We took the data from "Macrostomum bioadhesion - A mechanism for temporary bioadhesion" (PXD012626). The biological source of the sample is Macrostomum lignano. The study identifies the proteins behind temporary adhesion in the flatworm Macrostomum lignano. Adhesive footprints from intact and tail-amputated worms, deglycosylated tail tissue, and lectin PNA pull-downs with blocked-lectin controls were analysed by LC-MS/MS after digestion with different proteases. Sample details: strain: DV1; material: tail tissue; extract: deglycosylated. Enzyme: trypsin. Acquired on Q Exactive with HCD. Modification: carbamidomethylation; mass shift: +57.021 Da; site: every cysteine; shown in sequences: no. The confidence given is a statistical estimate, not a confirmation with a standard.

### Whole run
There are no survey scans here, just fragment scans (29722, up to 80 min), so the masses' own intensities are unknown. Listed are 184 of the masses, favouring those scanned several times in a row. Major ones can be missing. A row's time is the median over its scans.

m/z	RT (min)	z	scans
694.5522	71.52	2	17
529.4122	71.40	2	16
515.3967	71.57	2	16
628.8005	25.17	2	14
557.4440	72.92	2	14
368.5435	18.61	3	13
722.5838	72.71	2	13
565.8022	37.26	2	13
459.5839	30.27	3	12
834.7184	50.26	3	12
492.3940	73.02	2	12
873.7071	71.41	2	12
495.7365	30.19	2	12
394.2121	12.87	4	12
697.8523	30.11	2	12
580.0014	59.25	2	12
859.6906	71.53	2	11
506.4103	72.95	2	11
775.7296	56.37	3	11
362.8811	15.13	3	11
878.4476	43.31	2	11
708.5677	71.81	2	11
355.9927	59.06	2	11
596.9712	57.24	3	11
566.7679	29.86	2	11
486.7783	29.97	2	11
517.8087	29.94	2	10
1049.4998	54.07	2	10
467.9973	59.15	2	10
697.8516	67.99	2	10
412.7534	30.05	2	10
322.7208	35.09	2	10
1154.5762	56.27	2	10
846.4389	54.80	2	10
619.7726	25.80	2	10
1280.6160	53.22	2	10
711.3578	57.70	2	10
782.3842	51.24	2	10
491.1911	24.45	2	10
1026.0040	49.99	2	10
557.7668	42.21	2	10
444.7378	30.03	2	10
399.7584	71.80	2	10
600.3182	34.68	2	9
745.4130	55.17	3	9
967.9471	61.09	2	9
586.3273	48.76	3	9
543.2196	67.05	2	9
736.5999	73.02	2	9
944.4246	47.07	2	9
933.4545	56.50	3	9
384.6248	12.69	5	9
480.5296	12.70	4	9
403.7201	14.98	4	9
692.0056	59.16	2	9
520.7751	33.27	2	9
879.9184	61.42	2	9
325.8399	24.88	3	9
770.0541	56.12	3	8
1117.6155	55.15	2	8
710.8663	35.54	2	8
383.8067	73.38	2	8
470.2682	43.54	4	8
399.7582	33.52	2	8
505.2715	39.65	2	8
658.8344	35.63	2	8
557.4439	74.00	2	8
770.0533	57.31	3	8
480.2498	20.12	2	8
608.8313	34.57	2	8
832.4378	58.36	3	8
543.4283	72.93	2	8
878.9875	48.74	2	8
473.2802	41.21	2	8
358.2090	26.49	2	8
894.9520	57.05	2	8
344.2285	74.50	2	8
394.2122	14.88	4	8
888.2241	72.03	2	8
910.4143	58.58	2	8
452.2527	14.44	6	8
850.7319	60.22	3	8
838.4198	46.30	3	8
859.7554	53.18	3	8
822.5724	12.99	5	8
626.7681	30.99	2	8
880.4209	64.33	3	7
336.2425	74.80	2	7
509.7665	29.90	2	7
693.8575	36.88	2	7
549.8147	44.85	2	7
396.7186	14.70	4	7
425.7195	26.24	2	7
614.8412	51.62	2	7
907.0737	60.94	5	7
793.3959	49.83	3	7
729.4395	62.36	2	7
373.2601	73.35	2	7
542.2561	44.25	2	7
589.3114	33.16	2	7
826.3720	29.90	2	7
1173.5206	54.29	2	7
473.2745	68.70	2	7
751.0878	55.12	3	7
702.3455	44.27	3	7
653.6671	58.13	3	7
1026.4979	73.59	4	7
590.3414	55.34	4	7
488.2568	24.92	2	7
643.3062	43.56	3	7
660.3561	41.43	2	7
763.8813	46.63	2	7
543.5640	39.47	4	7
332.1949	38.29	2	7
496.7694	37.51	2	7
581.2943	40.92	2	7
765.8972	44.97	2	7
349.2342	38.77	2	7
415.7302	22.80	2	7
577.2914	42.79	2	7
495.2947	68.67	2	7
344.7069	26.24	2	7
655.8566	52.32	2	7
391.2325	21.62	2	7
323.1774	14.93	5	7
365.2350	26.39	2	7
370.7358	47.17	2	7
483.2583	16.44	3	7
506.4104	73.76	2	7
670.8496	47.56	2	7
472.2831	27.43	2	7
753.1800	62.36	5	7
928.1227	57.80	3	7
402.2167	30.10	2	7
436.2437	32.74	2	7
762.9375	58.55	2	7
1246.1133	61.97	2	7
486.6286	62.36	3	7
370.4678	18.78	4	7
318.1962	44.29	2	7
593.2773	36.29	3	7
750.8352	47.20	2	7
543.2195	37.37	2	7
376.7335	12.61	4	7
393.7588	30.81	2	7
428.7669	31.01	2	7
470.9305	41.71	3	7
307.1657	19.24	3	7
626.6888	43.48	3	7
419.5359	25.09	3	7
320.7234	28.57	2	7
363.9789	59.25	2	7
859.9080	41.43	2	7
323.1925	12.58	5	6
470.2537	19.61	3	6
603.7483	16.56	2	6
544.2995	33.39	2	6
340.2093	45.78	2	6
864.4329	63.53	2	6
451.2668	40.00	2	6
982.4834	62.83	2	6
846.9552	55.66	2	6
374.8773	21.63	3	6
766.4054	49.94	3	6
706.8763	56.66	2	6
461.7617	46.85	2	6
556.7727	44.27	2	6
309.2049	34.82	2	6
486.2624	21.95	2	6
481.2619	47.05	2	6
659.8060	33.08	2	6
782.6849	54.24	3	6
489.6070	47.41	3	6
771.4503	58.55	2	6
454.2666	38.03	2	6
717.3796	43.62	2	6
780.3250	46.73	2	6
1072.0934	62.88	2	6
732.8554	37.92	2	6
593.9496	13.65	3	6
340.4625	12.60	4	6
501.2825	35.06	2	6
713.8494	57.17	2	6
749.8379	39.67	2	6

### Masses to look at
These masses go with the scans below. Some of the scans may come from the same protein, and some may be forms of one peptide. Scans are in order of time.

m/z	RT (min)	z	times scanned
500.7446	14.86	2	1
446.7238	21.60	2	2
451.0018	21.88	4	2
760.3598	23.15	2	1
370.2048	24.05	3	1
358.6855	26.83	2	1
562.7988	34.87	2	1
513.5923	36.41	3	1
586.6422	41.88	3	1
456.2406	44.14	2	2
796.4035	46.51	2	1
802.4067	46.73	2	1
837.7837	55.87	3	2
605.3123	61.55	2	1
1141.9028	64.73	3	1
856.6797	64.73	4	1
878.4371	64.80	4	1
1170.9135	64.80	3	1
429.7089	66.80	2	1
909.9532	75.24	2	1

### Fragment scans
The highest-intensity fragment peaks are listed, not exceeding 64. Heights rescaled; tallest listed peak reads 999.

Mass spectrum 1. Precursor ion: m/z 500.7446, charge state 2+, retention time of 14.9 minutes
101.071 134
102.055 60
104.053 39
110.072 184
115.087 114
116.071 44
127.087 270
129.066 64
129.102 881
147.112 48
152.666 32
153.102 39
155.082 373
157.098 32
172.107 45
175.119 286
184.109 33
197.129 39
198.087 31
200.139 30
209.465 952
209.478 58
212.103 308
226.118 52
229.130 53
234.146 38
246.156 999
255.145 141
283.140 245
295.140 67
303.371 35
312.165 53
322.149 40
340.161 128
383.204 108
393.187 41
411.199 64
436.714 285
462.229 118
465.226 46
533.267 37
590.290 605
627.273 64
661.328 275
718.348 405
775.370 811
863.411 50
Annotated peaks:
  175.119 y1
  246.156 y2
  462.229 y4
  533.267 y5
  590.290 y6
  661.328 y7
  718.348 y8
  775.370 y9
  436.714 y10^2
  465.226 y11^2
  129.066 b2
  226.118 b3
  283.140 b4
  340.161 b5
  411.199 b6
  229.130 y2-NH3
  322.149 b5-H2O
  393.187 b6-H2O
  101.071 a2
  255.145 a4
  312.165 a5
  383.204 a6
  127.087 int GP-CO
  155.082 int GP
  212.103 int GPG
Sequence: AGPGGAGATDAR
Reliability: 99%
Source protein: Plectin/eS10 N-terminal domain-containing protein (BOX15_Mlig022851g5, A0A267EKI7)

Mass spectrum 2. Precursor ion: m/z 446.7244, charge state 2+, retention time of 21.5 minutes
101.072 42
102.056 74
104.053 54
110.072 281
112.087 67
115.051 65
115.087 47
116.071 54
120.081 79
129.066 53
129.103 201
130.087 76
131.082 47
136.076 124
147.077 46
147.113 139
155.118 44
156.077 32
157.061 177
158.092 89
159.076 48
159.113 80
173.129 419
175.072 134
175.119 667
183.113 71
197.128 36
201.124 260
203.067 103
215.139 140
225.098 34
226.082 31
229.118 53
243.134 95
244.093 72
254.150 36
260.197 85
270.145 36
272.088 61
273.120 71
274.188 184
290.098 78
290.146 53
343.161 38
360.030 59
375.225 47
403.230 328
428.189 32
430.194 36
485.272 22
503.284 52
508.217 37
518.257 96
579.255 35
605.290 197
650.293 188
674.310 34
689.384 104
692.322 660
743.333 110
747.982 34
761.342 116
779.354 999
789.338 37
Annotated peaks:
  175.119 y1
  290.146 y2
  403.230 y3
  518.257 y4
  605.290 y5
  692.322 y6
  779.354 y7
  201.124 b2
  158.092 y1-NH3
  273.120 y2-NH3
  674.310 y6-H2O
  761.342 y7-H2O
  183.113 b2-H2O
  270.145 b3-H2O
  173.129 a2
  147.077 int SS-CO
  157.061 int SS-H2O
  175.072 int SS
  203.067 int SD
  229.118 int DI
  272.088 int SSD-H2O
  290.098 int SSD
  112.087 imm(R-NH3)
Sequence: ISSSDIDR
Reliability: 99%
Source protein: EF-hand domain-containing protein (BOX15_Mlig030011g1, A0A267GV22)

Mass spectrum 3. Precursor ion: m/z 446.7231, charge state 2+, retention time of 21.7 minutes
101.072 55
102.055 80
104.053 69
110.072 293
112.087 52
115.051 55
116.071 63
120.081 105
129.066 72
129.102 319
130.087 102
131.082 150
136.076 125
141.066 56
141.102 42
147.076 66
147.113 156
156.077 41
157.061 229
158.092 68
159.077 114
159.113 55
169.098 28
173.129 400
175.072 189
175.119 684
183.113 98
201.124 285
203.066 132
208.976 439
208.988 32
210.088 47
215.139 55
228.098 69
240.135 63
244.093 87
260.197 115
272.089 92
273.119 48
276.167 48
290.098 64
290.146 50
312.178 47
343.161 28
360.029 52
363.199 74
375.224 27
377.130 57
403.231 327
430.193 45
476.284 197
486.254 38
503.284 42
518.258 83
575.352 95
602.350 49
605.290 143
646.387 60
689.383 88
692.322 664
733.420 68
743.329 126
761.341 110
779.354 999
Same precursor as scan 2 and at about the same time. Shared peaks include scan 2's b2, y1, y2, y3, y4, y5, y6 and y7.
Annotated peaks:
  175.119 y1
  290.146 y2
  403.231 y3
  518.258 y4
  605.290 y5
  692.322 y6
  779.354 y7
  201.124 b2
  158.092 y1-NH3
  273.119 y2-NH3
  761.341 y7-H2O
  183.113 b2-H2O
  173.129 a2
  147.076 int SS-CO
  157.061 int SS-H2O
  175.072 int SS
  203.066 int SD
  272.089 int SSD-H2O
  290.098 int SSD
  377.130 int SSSD
  112.087 imm(R-NH3)
Sequence: ISSSDIDR
Reliability: 99%
Source protein: EF-hand domain-containing protein (BOX15_Mlig030011g1, A0A267GV22)

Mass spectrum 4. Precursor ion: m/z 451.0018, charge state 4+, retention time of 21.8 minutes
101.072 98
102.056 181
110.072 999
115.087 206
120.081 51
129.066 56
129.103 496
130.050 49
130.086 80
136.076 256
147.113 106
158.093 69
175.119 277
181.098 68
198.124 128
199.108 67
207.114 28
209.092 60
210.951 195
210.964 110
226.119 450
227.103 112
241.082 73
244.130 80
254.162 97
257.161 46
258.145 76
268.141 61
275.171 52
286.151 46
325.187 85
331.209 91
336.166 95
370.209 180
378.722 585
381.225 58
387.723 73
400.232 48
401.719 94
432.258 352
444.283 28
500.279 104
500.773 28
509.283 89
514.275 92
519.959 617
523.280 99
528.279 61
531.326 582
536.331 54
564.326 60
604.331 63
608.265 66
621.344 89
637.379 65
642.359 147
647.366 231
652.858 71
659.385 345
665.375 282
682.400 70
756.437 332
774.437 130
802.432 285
Annotated peaks:
  175.119 y1
  331.209 y3
  432.258 y4
  531.326 y5
  659.385 y6
  756.437 y7
  378.722 y7^2
  604.331 y11^2
  652.858 y12^2
  519.959 y14^3
  244.130 b2
  523.280 b9^2
  158.093 y1-NH3
  257.161 y2-NH3
  642.359 y6-NH3
  370.209 y7-NH3^2
  226.119 b2-H2O
  227.103 b2-NH3
  514.275 b9-H2O^2
  254.162 int PR
  258.145 int VTG
  325.187 int PQV
  336.166 int THP
  564.326 int PRPNV
  665.375 int PRPNVT
  101.072 imm(Q)
  110.072 imm(H)
Sequence: KDPRPNVTHPQVTGVR
Reliability: 99%
Source protein: Plectin/eS10 N-terminal domain-containing protein (BOX15_Mlig022851g5, A0A267EKI7)

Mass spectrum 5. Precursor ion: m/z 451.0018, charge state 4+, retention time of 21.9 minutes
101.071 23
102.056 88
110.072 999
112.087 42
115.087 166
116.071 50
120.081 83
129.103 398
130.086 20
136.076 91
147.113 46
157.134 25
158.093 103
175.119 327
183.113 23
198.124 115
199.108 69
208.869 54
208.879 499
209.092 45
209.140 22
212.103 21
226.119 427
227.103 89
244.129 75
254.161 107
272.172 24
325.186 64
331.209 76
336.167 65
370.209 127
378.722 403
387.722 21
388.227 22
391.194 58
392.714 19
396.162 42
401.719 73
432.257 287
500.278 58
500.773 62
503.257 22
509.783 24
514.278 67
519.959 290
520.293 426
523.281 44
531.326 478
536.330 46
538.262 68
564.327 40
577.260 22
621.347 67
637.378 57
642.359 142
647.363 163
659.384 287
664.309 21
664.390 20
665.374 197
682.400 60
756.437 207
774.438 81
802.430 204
The same precursor as scan 4 and at about the same time. Shared peaks include scan 4's y1, y3, y4, y5, y6, y7, y7^2 and y14^3.
Annotated peaks:
  175.119 y1
  331.209 y3
  432.257 y4
  531.326 y5
  659.384 y6
  756.437 y7
  378.722 y7^2
  519.959 y14^3
  244.129 b2
  523.281 b9^2
  158.093 y1-NH3
  642.359 y6-NH3
  370.209 y7-NH3^2
  226.119 b2-H2O
  227.103 b2-NH3
  514.278 b9-H2O^2
  212.103 int PN
  254.161 int PR
  325.186 int PQV
  336.167 int THP
  564.327 int PRPNV
  665.374 int PRPNVT
  101.071 imm(Q)
  110.072 imm(H)
  112.087 imm(R-NH3)
  520.293 y14^3+i
Sequence: KDPRPNVTHPQVTGVR
Reliability: 90%
Source protein: Plectin/eS10 N-terminal domain-containing protein (BOX15_Mlig022851g5, A0A267EKI7)

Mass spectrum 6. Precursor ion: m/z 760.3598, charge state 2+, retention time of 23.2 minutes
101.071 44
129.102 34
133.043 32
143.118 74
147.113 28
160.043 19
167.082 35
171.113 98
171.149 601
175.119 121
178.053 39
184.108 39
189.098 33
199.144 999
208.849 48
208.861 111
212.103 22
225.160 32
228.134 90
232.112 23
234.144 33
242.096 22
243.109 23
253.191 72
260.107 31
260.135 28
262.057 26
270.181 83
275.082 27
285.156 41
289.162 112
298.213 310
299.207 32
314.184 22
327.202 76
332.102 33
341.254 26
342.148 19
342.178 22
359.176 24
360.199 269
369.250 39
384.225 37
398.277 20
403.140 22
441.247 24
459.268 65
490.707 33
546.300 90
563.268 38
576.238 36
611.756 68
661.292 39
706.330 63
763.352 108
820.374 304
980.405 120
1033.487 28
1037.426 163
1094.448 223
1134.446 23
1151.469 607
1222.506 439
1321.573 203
Annotated peaks:
  175.119 y1
  289.162 y2
  360.199 y3
  459.268 y4
  546.300 y5
  706.330 y6
  763.352 y7
  820.374 y8
  980.405 y9
  490.707 y9^2
  1037.426 y10
  1094.448 y11
  1151.469 y12
  576.238 y12^2
  1222.506 y13
  611.756 y13^2
  1321.573 y14
  661.292 y14^2
  199.144 b2
  298.213 b3
  369.250 b4
  1134.446 y12-NH3
  171.149 a2
  341.254 a4
  143.118 int VA-CO
  171.113 int VA
  228.134 int VAG
  243.109 int AGGG
  270.181 int VVA
  275.082 int GGC
  285.156 int VAN
  327.202 int VVAG
  332.102 int GGGC
  133.043 imm(C(cam))
Sequence: VVVAGGGCGGCSVANR
Reliability: 99%
Source protein: Uncharacterized protein (BOX15_Mlig023963g1, A0A267FI94)

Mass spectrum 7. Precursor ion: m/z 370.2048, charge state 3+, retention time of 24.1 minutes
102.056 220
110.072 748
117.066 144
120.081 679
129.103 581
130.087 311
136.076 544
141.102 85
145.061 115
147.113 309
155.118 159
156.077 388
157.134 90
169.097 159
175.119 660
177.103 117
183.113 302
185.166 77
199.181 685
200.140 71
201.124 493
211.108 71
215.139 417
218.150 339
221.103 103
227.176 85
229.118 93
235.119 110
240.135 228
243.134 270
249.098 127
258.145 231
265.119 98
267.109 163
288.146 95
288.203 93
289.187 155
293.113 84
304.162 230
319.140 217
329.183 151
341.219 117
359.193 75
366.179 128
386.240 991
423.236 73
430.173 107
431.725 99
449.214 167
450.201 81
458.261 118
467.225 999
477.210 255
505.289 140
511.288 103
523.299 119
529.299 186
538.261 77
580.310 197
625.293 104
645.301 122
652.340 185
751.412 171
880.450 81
Annotated peaks:
  175.119 y1
  304.162 y2
  467.225 y3
  580.310 y4
  258.145 b2
  359.193 b3
  458.261 b4
  529.299 b5
  449.214 y3-H2O
  450.201 y3-NH3
  240.135 b2-H2O
  511.288 b5-H2O
  102.056 imm(E)
  136.076 imm(Y)
Sequence: KETVAIYER
Reliability: 99%
Source protein: Plectin/eS10 N-terminal domain-containing protein (BOX15_Mlig022851g5, A0A267EKI7)
Probably mixed in: LLEVEHPAAK, charge 3, m/z 369.55; its peaks: y1 147.113, y2 218.150, b2 227.176, y3 289.187, y4 386.240, y5 523.299, y6 652.340, y7 751.412, y8 880.450

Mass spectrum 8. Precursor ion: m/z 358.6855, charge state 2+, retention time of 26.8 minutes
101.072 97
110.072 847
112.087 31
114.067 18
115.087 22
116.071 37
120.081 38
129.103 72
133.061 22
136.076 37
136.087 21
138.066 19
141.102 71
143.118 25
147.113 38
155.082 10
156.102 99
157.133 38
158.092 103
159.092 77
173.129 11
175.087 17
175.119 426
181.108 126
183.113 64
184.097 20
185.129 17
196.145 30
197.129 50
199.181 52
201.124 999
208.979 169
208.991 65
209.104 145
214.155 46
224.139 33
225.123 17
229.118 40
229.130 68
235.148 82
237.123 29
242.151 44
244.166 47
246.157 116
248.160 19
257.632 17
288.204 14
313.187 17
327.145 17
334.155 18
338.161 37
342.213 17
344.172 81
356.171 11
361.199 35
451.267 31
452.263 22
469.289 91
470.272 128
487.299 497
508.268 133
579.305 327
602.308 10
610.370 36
Annotated peaks: no ion series assigned
Sequence: no reliable match

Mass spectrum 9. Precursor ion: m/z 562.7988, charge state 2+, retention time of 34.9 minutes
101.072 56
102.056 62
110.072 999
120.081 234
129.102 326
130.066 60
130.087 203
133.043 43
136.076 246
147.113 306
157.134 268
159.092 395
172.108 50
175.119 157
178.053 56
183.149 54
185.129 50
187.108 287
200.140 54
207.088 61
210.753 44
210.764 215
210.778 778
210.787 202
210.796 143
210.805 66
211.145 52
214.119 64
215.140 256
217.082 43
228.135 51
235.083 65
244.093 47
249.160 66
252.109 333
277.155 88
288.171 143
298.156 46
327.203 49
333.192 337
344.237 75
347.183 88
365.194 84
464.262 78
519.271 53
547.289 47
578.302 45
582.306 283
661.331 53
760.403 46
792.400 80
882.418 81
Annotated peaks:
  147.113 y1
  333.192 y2
  547.289 y4
  661.331 y5
  760.403 y6
  252.109 b2
  365.194 b3
  464.262 b4
  578.302 b5
  792.400 b7
  129.102 y1-H2O
  130.087 y1-NH3
  235.083 b2-NH3
  347.183 b3-H2O
  327.203 int NLV
  110.072 imm(H)
  159.092 imm(W)
Sequence: HNLVNVDWK
Reliability: 99%
Source protein: Uncharacterized protein (BOX15_Mlig023963g1, A0A267FI94)

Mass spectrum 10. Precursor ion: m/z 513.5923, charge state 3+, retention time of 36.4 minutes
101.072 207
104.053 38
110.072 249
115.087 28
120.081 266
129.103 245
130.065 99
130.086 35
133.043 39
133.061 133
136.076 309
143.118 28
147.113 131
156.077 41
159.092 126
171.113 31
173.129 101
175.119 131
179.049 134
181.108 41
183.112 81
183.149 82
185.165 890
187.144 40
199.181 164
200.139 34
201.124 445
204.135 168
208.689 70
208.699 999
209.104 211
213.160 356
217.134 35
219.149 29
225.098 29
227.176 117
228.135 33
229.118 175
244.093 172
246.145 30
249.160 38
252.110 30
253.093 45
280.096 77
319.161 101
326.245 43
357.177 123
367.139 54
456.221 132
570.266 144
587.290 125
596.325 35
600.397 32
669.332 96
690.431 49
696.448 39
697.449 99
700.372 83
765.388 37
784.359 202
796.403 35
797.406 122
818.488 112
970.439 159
Annotated peaks:
  147.113 y1
  204.135 y2
  319.161 y3
  456.221 y4
  570.266 y5
  669.332 y6
  784.359 y7
  970.439 y8
  213.160 b2
  326.245 b3
  129.103 y1-H2O
  130.086 y1-NH3
  185.165 a2
  357.177 int LDQ
  367.139 int NHD
  101.072 imm(Q)
  110.072 imm(H)
  159.092 imm(W)
Sequence: VILDQWDVNHDGK
Reliability: 99%
Source protein: EF-hand domain-containing protein (BOX15_Mlig030011g1, A0A267GV22)

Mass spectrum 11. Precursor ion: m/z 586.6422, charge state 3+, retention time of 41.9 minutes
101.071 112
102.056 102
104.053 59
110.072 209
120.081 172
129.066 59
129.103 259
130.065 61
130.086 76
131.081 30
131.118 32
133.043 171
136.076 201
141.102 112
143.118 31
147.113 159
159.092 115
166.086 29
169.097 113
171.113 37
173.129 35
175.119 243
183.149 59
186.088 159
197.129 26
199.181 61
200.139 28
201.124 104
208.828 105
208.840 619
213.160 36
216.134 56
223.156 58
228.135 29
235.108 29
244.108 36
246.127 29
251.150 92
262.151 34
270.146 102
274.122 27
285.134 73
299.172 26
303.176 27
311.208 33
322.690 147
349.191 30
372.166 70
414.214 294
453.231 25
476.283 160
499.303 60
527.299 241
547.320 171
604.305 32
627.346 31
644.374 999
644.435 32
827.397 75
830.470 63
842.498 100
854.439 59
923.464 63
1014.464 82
Annotated peaks:
  175.119 y1
  262.151 y2
  476.283 y4
  547.320 y5
  644.374 y6
  322.690 y6^2
  414.214 b3
  527.299 b4
  854.439 b7
  1014.464 b8
  627.346 y6-NH3
  499.303 a4
  141.102 int PA-CO
  169.097 int PA
  173.129 int LS-CO
  197.129 int VP
  201.124 int LS
  223.156 int LH-CO
  251.150 int LH
  270.146 int PAT
  102.056 imm(E)
  110.072 imm(H)
  133.043 imm(C(cam))
  136.076 imm(Y)
Sequence: YLHLPTECVPATLSR as its M+1 isotope
Reliability: 99%
Source protein: Plectin/eS10 N-terminal domain-containing protein (BOX15_Mlig022851g5, A0A267EKI7)

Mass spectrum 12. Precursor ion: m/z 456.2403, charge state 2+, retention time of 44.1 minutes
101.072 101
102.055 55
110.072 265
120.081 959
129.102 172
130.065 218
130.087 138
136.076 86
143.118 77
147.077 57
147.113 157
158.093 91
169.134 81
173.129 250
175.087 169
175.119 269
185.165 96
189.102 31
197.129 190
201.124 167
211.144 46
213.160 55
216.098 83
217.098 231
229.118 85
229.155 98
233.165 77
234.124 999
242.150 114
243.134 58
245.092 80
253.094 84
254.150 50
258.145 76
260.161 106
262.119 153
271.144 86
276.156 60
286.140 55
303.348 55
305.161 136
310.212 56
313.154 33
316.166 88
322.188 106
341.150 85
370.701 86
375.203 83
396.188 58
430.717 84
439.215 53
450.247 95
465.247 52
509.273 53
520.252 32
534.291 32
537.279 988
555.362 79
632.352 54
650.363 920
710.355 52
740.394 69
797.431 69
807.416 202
Annotated peaks:
  175.119 y1
  322.188 y2
  450.247 y3
  537.279 y4
  650.363 y5
  797.431 y6
  262.119 b2
  375.203 b3
  158.093 y1-NH3
  305.161 y2-NH3
  520.252 y4-NH3
  632.352 y5-H2O
  245.092 b2-NH3
  234.124 a2
  173.129 int LS-CO
  201.124 int LS
  216.098 int SQ
  101.072 imm(Q)
  120.081 imm(F)
Sequence: NFLSQFR
Reliability: 99%
Source protein: EF-hand domain-containing protein (BOX15_Mlig030011g1, A0A267GV22)

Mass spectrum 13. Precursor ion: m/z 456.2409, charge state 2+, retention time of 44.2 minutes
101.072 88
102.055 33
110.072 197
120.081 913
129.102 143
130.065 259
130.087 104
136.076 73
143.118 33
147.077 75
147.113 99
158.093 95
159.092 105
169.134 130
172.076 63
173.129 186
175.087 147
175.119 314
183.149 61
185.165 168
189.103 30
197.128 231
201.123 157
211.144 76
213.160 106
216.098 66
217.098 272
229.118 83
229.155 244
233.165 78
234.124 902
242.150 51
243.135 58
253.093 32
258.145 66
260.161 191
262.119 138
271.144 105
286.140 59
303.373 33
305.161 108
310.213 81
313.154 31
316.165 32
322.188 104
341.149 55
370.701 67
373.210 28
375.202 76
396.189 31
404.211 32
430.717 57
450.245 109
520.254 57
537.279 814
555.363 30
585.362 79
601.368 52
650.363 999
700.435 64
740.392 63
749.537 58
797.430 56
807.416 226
Same precursor as scan 12 and at about the same time. The peaks in common include scan 12's b2, b3, y1, y2, y3, y4, y5 and y6.
Annotated peaks:
  175.119 y1
  322.188 y2
  450.245 y3
  537.279 y4
  650.363 y5
  797.430 y6
  262.119 b2
  375.202 b3
  158.093 y1-NH3
  305.161 y2-NH3
  520.254 y4-NH3
  234.124 a2
  173.129 int LS-CO
  201.123 int LS
  216.098 int SQ
  101.072 imm(Q)
  120.081 imm(F)
Sequence: NFLSQFR
Reliability: 99%
Source protein: EF-hand domain-containing protein (BOX15_Mlig030011g1, A0A267GV22)

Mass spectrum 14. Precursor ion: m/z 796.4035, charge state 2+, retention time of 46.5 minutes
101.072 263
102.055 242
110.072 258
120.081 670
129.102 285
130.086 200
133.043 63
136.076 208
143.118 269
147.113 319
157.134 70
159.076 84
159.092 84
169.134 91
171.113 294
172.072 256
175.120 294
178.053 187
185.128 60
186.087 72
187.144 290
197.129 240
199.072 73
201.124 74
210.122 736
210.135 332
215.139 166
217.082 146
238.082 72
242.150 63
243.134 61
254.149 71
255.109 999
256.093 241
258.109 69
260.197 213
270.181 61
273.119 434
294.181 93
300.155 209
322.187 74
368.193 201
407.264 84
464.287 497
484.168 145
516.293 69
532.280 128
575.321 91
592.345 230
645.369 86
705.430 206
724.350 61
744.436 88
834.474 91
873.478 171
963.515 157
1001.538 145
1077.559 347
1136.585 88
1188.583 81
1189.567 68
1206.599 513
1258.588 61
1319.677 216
Annotated peaks:
  147.113 y1
  260.197 y2
  407.264 y3
  464.287 y4
  592.345 y5
  705.430 y6
  834.474 y7
  963.515 y8
  1077.559 y9
  1206.599 y10
  1319.677 y11
  172.072 b2
  273.119 b3
  129.102 y1-H2O
  130.086 y1-NH3
  575.321 y5-NH3
  1188.583 y10-H2O
  1189.567 y10-NH3
  255.109 b3-H2O
  256.093 b3-NH3
  368.193 b4-H2O
  159.076 int GT
  186.087 int QG
  187.144 int TI-CO
  197.129 int TI-H2O
  215.139 int TI
  242.150 int LQ
  243.134 int IE
  101.072 imm(Q)
  102.055 imm(E)
  120.081 imm(F)
Sequence: NGTIENEELQGFLK
Reliability: 99%
Source protein: EF-hand domain-containing protein (BOX15_Mlig030011g1, A0A267GV22)

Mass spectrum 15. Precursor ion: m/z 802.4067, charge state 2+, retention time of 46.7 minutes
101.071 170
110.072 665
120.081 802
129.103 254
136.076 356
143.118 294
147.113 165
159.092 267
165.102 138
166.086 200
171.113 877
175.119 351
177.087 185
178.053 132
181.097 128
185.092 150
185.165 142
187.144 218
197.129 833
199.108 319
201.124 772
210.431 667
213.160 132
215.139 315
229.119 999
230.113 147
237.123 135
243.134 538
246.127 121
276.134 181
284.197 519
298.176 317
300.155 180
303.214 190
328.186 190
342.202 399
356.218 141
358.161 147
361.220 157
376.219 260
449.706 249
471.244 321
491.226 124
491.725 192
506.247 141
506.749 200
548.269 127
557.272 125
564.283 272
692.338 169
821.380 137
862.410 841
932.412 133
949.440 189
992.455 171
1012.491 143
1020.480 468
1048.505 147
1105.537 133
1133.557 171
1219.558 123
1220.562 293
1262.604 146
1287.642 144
Annotated peaks:
  147.113 y1
  376.219 y3
  564.283 y5
  692.338 y6
  821.380 y7
  949.440 y8
  1020.480 y9
  1133.557 y10
  1262.604 y11
  229.119 b2
  342.202 b3
  471.244 b4
  129.103 y1-H2O
  932.412 y8-NH3
  201.124 a2
  356.218 int LLE
  101.071 imm(Q)
Sequence: DLLELAQEQGMTQK
Reliability: 99%
Source protein: EF-hand domain-containing protein (BOX15_Mlig030011g1, A0A267GV22)
Probably mixed in: AVLVDLEPGTMDSVR, charge 2, m/z 801.42; its peaks: b2 171.113, y1 175.119, b3 284.197, y3 361.220, y8 862.410, y11 1219.558

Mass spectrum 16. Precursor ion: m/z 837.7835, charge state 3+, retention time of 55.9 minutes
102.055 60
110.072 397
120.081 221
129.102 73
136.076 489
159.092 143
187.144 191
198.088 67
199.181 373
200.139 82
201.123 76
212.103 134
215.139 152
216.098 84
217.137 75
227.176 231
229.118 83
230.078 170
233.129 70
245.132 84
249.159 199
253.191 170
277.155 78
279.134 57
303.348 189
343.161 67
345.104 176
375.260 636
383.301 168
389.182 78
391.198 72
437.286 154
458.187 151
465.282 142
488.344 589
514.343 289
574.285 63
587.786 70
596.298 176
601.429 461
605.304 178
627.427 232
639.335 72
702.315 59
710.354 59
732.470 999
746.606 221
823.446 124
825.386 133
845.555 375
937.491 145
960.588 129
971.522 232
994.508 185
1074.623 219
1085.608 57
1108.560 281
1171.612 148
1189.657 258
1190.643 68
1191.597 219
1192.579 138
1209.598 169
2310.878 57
Annotated peaks: no ion series assigned
Sequence: unidentified

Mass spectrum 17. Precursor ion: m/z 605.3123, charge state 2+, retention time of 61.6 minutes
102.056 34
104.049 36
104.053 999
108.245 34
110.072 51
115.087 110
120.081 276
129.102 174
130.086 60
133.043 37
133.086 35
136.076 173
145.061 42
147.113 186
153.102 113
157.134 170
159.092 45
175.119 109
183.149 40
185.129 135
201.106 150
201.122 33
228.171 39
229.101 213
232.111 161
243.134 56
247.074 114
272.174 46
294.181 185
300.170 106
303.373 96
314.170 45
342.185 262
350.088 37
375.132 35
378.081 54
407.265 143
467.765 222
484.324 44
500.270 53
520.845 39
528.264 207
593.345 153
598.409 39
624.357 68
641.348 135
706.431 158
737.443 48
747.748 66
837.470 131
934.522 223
Annotated peaks:
  147.113 y1
  294.181 y2
  407.265 y3
  593.345 y4
  706.431 y5
  837.470 y6
  934.522 y7
  467.765 y7^2
  145.061 b2
  129.102 y1-H2O
  130.086 y1-NH3
  201.106 int MP-CO
  229.101 int MP
  272.174 int IW-CO
  300.170 int IW
  342.185 int PMI
  528.264 int PMIW
  641.348 int PMIWI
  104.053 imm(M)
  120.081 imm(F)
  159.092 imm(W)
Sequence: SGMPMIWIFK
Reliability: 99%
Source protein: RanBP2-type domain-containing protein (BOX15_Mlig007405g1, A0A267GPQ3)

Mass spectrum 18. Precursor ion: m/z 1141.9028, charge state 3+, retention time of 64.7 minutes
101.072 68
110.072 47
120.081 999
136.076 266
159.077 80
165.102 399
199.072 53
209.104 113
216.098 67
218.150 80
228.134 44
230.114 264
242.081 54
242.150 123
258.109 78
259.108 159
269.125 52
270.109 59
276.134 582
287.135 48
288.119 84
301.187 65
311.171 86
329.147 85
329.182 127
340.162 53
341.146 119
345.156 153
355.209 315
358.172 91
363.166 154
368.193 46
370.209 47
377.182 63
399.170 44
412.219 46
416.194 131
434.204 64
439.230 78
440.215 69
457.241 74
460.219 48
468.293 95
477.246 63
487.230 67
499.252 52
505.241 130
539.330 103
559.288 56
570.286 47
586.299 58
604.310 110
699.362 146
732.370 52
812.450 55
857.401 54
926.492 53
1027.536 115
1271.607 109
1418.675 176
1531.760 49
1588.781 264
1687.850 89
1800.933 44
Annotated peaks:
  218.150 y2
  355.209 y3
  468.293 y4
  539.330 y5
  699.362 y6
  812.450 y7
  926.492 y8
  1027.536 y9
  1271.607 y11
  1418.675 y12
  1531.760 y13
  1588.781 y14
  1687.850 y15
  1800.933 y16
  276.134 b2
  363.166 b3
  434.204 b4
  505.241 b5
  604.310 b6
  732.370 b8
  259.108 b2-NH3
  345.156 b3-H2O
  416.194 b4-H2O
  487.230 b5-H2O
  586.299 b6-H2O
  477.246 a5
  159.077 int SA
  209.104 int HA
  216.098 int QS
  228.134 int NL
  230.114 int SAA
  242.150 int LQ
  258.109 int QE
  269.125 int QSA-H2O
  270.109 int EAS-H2O
  287.135 int QSA
  288.119 int EAS
  311.171 int TNL-H2O
  329.147 int QEA
  329.182 int TNL
  358.172 int QSAA
  370.209 int GALQ
  101.072 imm(Q)
  110.072 imm(H)
  120.081 imm(F)
  136.076 imm(Y)
Sequence: FQSAAVGALQEASEAYLVGLFEDTNLCAIHAK
Reliability: 99%
Source protein: a variant or close relative of Histone H3 (BOX15_Mlig007297g1, A0A267ER72)

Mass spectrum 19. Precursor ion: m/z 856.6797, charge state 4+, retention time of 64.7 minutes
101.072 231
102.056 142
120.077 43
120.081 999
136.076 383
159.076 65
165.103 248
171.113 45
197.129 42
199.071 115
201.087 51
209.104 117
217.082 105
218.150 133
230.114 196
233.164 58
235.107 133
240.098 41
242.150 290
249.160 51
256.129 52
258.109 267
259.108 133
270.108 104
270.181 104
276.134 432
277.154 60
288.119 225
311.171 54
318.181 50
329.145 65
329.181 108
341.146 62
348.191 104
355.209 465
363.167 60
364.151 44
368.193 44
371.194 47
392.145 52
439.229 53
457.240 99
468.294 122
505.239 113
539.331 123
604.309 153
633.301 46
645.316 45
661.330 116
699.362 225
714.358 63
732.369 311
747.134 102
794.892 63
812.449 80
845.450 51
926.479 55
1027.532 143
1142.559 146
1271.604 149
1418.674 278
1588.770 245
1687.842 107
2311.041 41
Same neutral mass as scan 18, in a different charge state and at about the same time. Shared peaks include that scan's y6, y7, y8, y9, y11, y12, y14 and y15.
Annotated peaks:
  218.150 y2
  355.209 y3
  468.294 y4
  539.331 y5
  699.362 y6
  812.449 y7
  926.479 y8
  1027.532 y9
  1142.559 y10
  1271.604 y11
  1418.674 y12
  1588.770 y14
  794.892 y14^2
  1687.842 y15
  276.134 b2
  363.167 b3
  505.239 b5
  604.309 b6
  661.330 b7
  732.369 b8
  845.450 b9
  259.108 b2-NH3
  714.358 b8-H2O
  159.076 int SA
  171.113 int AV
  199.071 int SE-H2O
  201.087 int EA
  209.104 int HA
  217.082 int SE
  230.114 int SAA
  235.107 int AY
  240.098 int QE-H2O
  242.150 int LQ
  249.160 int YL-CO
  258.109 int QE
  270.108 int EAS-H2O
  270.181 int LVG
  277.154 int YL
  288.119 int EAS
  311.171 int TNL-H2O
  318.181 int GLF
  329.145 int QEA
  329.181 int TNL
  348.191 int AYL
  364.151 int EAY
  371.194 int LQE
  392.145 int FED
  101.072 imm(Q)
  102.056 imm(E)
  120.081 imm(F)
  136.076 imm(Y)
Sequence: FQSAAVGALQEASEAYLVGLFEDTNLCAIHAK
Reliability: 99%
Source protein: a variant or close relative of Histone H3 (BOX15_Mlig007297g1, A0A267ER72)

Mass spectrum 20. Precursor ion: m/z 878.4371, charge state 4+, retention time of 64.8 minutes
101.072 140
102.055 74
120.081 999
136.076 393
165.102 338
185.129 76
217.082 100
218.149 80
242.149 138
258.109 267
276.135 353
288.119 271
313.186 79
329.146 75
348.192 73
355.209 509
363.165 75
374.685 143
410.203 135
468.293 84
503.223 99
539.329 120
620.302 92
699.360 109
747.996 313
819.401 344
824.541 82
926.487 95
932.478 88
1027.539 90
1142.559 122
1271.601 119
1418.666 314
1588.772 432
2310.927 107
Annotated peaks:
  218.149 y2
  355.209 y3
  468.293 y4
  539.329 y5
  699.360 y6
  926.487 y8
  1027.539 y9
  1142.559 y10
  1271.601 y11
  1418.666 y12
  1588.772 y14
  276.135 b2
  363.165 b3
  620.302 b6
  819.401 b8
  932.478 b9
  503.223 b5-H2O
  185.129 int AL
  217.082 int SE
  242.149 int LQ
  258.109 int QE
  288.119 int EAS
  313.186 int QAL
  329.146 int QEA
  348.192 int AYL
  101.072 imm(Q)
  102.055 imm(E)
  120.081 imm(F)
  136.076 imm(Y)
Sequence: FQSSAVQALQEASEAYLVGLFEDTNLCAIHAK
Reliability: 99%
Source protein: Histone H3 (BOX15_Mlig007297g1, A0A267ER72)

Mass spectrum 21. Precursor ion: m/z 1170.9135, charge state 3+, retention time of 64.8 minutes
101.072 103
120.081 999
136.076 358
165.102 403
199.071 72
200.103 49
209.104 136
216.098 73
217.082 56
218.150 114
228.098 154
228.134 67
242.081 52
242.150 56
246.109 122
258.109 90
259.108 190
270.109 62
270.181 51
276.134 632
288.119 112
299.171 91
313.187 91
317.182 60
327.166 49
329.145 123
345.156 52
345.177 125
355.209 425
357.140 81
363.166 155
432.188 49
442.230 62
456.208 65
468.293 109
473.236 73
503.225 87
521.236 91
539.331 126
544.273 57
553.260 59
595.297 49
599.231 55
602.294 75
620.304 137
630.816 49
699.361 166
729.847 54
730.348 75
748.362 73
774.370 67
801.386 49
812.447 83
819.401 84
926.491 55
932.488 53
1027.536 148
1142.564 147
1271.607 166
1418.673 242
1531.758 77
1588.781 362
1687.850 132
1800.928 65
The same neutral mass as scan 20, at another charge and at about the same time. Recurring here: scan 20's y5, y6, y8, y9, y10, y11, y12 and y14.
Annotated peaks:
  218.150 y2
  355.209 y3
  468.293 y4
  539.331 y5
  699.361 y6
  812.447 y7
  926.491 y8
  1027.536 y9
  1142.564 y10
  1271.607 y11
  1418.673 y12
  1531.758 y13
  1588.781 y14
  1687.850 y15
  1800.928 y16
  276.134 b2
  363.166 b3
  521.236 b5
  620.304 b6
  748.362 b7
  819.401 b8
  932.488 b9
  259.108 b2-NH3
  345.156 b3-H2O
  432.188 b4-H2O
  503.225 b5-H2O
  602.294 b6-H2O
  730.348 b7-H2O
  801.386 b8-H2O
  199.071 int SE-H2O
  200.103 int QA
  209.104 int HA
  216.098 int QS
  217.082 int SE
  228.098 int SSA-H2O
  228.134 int VQ
  242.150 int LQ
  246.109 int SSA
  258.109 int QE
  270.109 int EAS-H2O
  270.181 int LVG
  288.119 int EAS
  299.171 int AVQ
  313.187 int QAL
  329.145 int QEA
  345.177 int SSAV
  442.230 int ALQE
  101.072 imm(Q)
  120.081 imm(F)
  136.076 imm(Y)
Sequence: FQSSAVQALQEASEAYLVGLFEDTNLCAIHAK
Reliability: 99%
Source protein: Histone H3 (BOX15_Mlig007297g1, A0A267ER72)

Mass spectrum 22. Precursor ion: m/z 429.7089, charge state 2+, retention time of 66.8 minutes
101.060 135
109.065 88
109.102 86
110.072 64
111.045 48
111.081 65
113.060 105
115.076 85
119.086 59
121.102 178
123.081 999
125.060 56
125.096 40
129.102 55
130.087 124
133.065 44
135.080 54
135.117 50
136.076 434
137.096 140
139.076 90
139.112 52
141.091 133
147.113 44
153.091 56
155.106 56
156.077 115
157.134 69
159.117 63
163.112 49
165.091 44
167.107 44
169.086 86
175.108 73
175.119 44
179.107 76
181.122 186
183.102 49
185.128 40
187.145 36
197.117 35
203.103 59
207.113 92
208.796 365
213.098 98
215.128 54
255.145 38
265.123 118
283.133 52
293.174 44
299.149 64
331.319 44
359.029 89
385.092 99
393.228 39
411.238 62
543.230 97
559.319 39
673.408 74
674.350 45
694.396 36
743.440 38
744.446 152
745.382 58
Annotated peaks: no ion series assigned
Sequence: unassigned

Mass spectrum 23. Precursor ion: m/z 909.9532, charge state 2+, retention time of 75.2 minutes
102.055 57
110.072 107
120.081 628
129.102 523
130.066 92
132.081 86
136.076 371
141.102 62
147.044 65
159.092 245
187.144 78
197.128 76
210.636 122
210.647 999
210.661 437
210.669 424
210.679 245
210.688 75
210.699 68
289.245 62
Annotated peaks: no ion series assigned
Sequence: no reliable match

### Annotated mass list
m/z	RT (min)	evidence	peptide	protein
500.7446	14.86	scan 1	AGPGGAGATDAR	Plectin/eS10 N-terminal domain-containing protein (A0A267EKI7)
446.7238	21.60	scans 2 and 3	ISSSDIDR	EF-hand domain-containing protein (A0A267GV22)
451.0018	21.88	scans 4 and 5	KDPRPNVTHPQVTGVR	Plectin/eS10 N-terminal domain-containing protein (A0A267EKI7)
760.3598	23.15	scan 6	VVVAGGGCGGCSVANR	Uncharacterized protein (A0A267FI94)
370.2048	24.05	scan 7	KETVAIYER	Plectin/eS10 N-terminal domain-containing protein (A0A267EKI7)
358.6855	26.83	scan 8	unknown	-
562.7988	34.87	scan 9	HNLVNVDWK	Uncharacterized protein (A0A267FI94)
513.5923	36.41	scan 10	VILDQWDVNHDGK	EF-hand domain-containing protein (A0A267GV22)
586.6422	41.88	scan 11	YLHLPTECVPATLSR as its M+1 isotope	Plectin/eS10 N-terminal domain-containing protein (A0A267EKI7)
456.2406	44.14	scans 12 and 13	NFLSQFR	EF-hand domain-containing protein (A0A267GV22)
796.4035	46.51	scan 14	NGTIENEELQGFLK	EF-hand domain-containing protein (A0A267GV22)
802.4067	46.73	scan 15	DLLELAQEQGMTQK	EF-hand domain-containing protein (A0A267GV22)
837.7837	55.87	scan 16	unknown	-
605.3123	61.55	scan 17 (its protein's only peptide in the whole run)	SGMPMIWIFK	RanBP2-type domain-containing protein (A0A267GPQ3) (rests on one peptide)
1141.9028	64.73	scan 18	FQSAAVGALQEASEAYLVGLFEDTNLCAIHAK	a variant or close relative of Histone H3 (A0A267ER72)
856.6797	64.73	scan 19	FQSAAVGALQEASEAYLVGLFEDTNLCAIHAK	a variant or close relative of Histone H3 (A0A267ER72)
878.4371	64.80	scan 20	FQSSAVQALQEASEAYLVGLFEDTNLCAIHAK	Histone H3 (A0A267ER72)
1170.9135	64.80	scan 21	FQSSAVQALQEASEAYLVGLFEDTNLCAIHAK	Histone H3 (A0A267ER72)
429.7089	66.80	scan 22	unknown	-
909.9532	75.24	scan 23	unknown	-

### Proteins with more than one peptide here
- Scans 1, 4, 5, 7 and 11: 4 peptides of Plectin/eS10 N-terminal domain-containing protein (BOX15_Mlig022851g5, A0A267EKI7). These scans cover residues 11-19, 30-45, 86-100 and 102-113 of its 155 residues.
- Scans 2, 3, 10, 12, 13, 14 and 15: 5 peptides of EF-hand domain-containing protein (BOX15_Mlig030011g1, A0A267GV22). These scans cover residues 8-14, 211-218, 228-255 and 269-281 of its 302 residues.
- Scans 6 and 9: 2 peptides of Uncharacterized protein (BOX15_Mlig023963g1, A0A267FI94). These scans cover residues 25-40 and 241-249 of its 436 residues.
- Scans 18, 19, 20 and 21: 2 peptides of Histone H3 (BOX15_Mlig007297g1, A0A267ER72) or of its close relatives.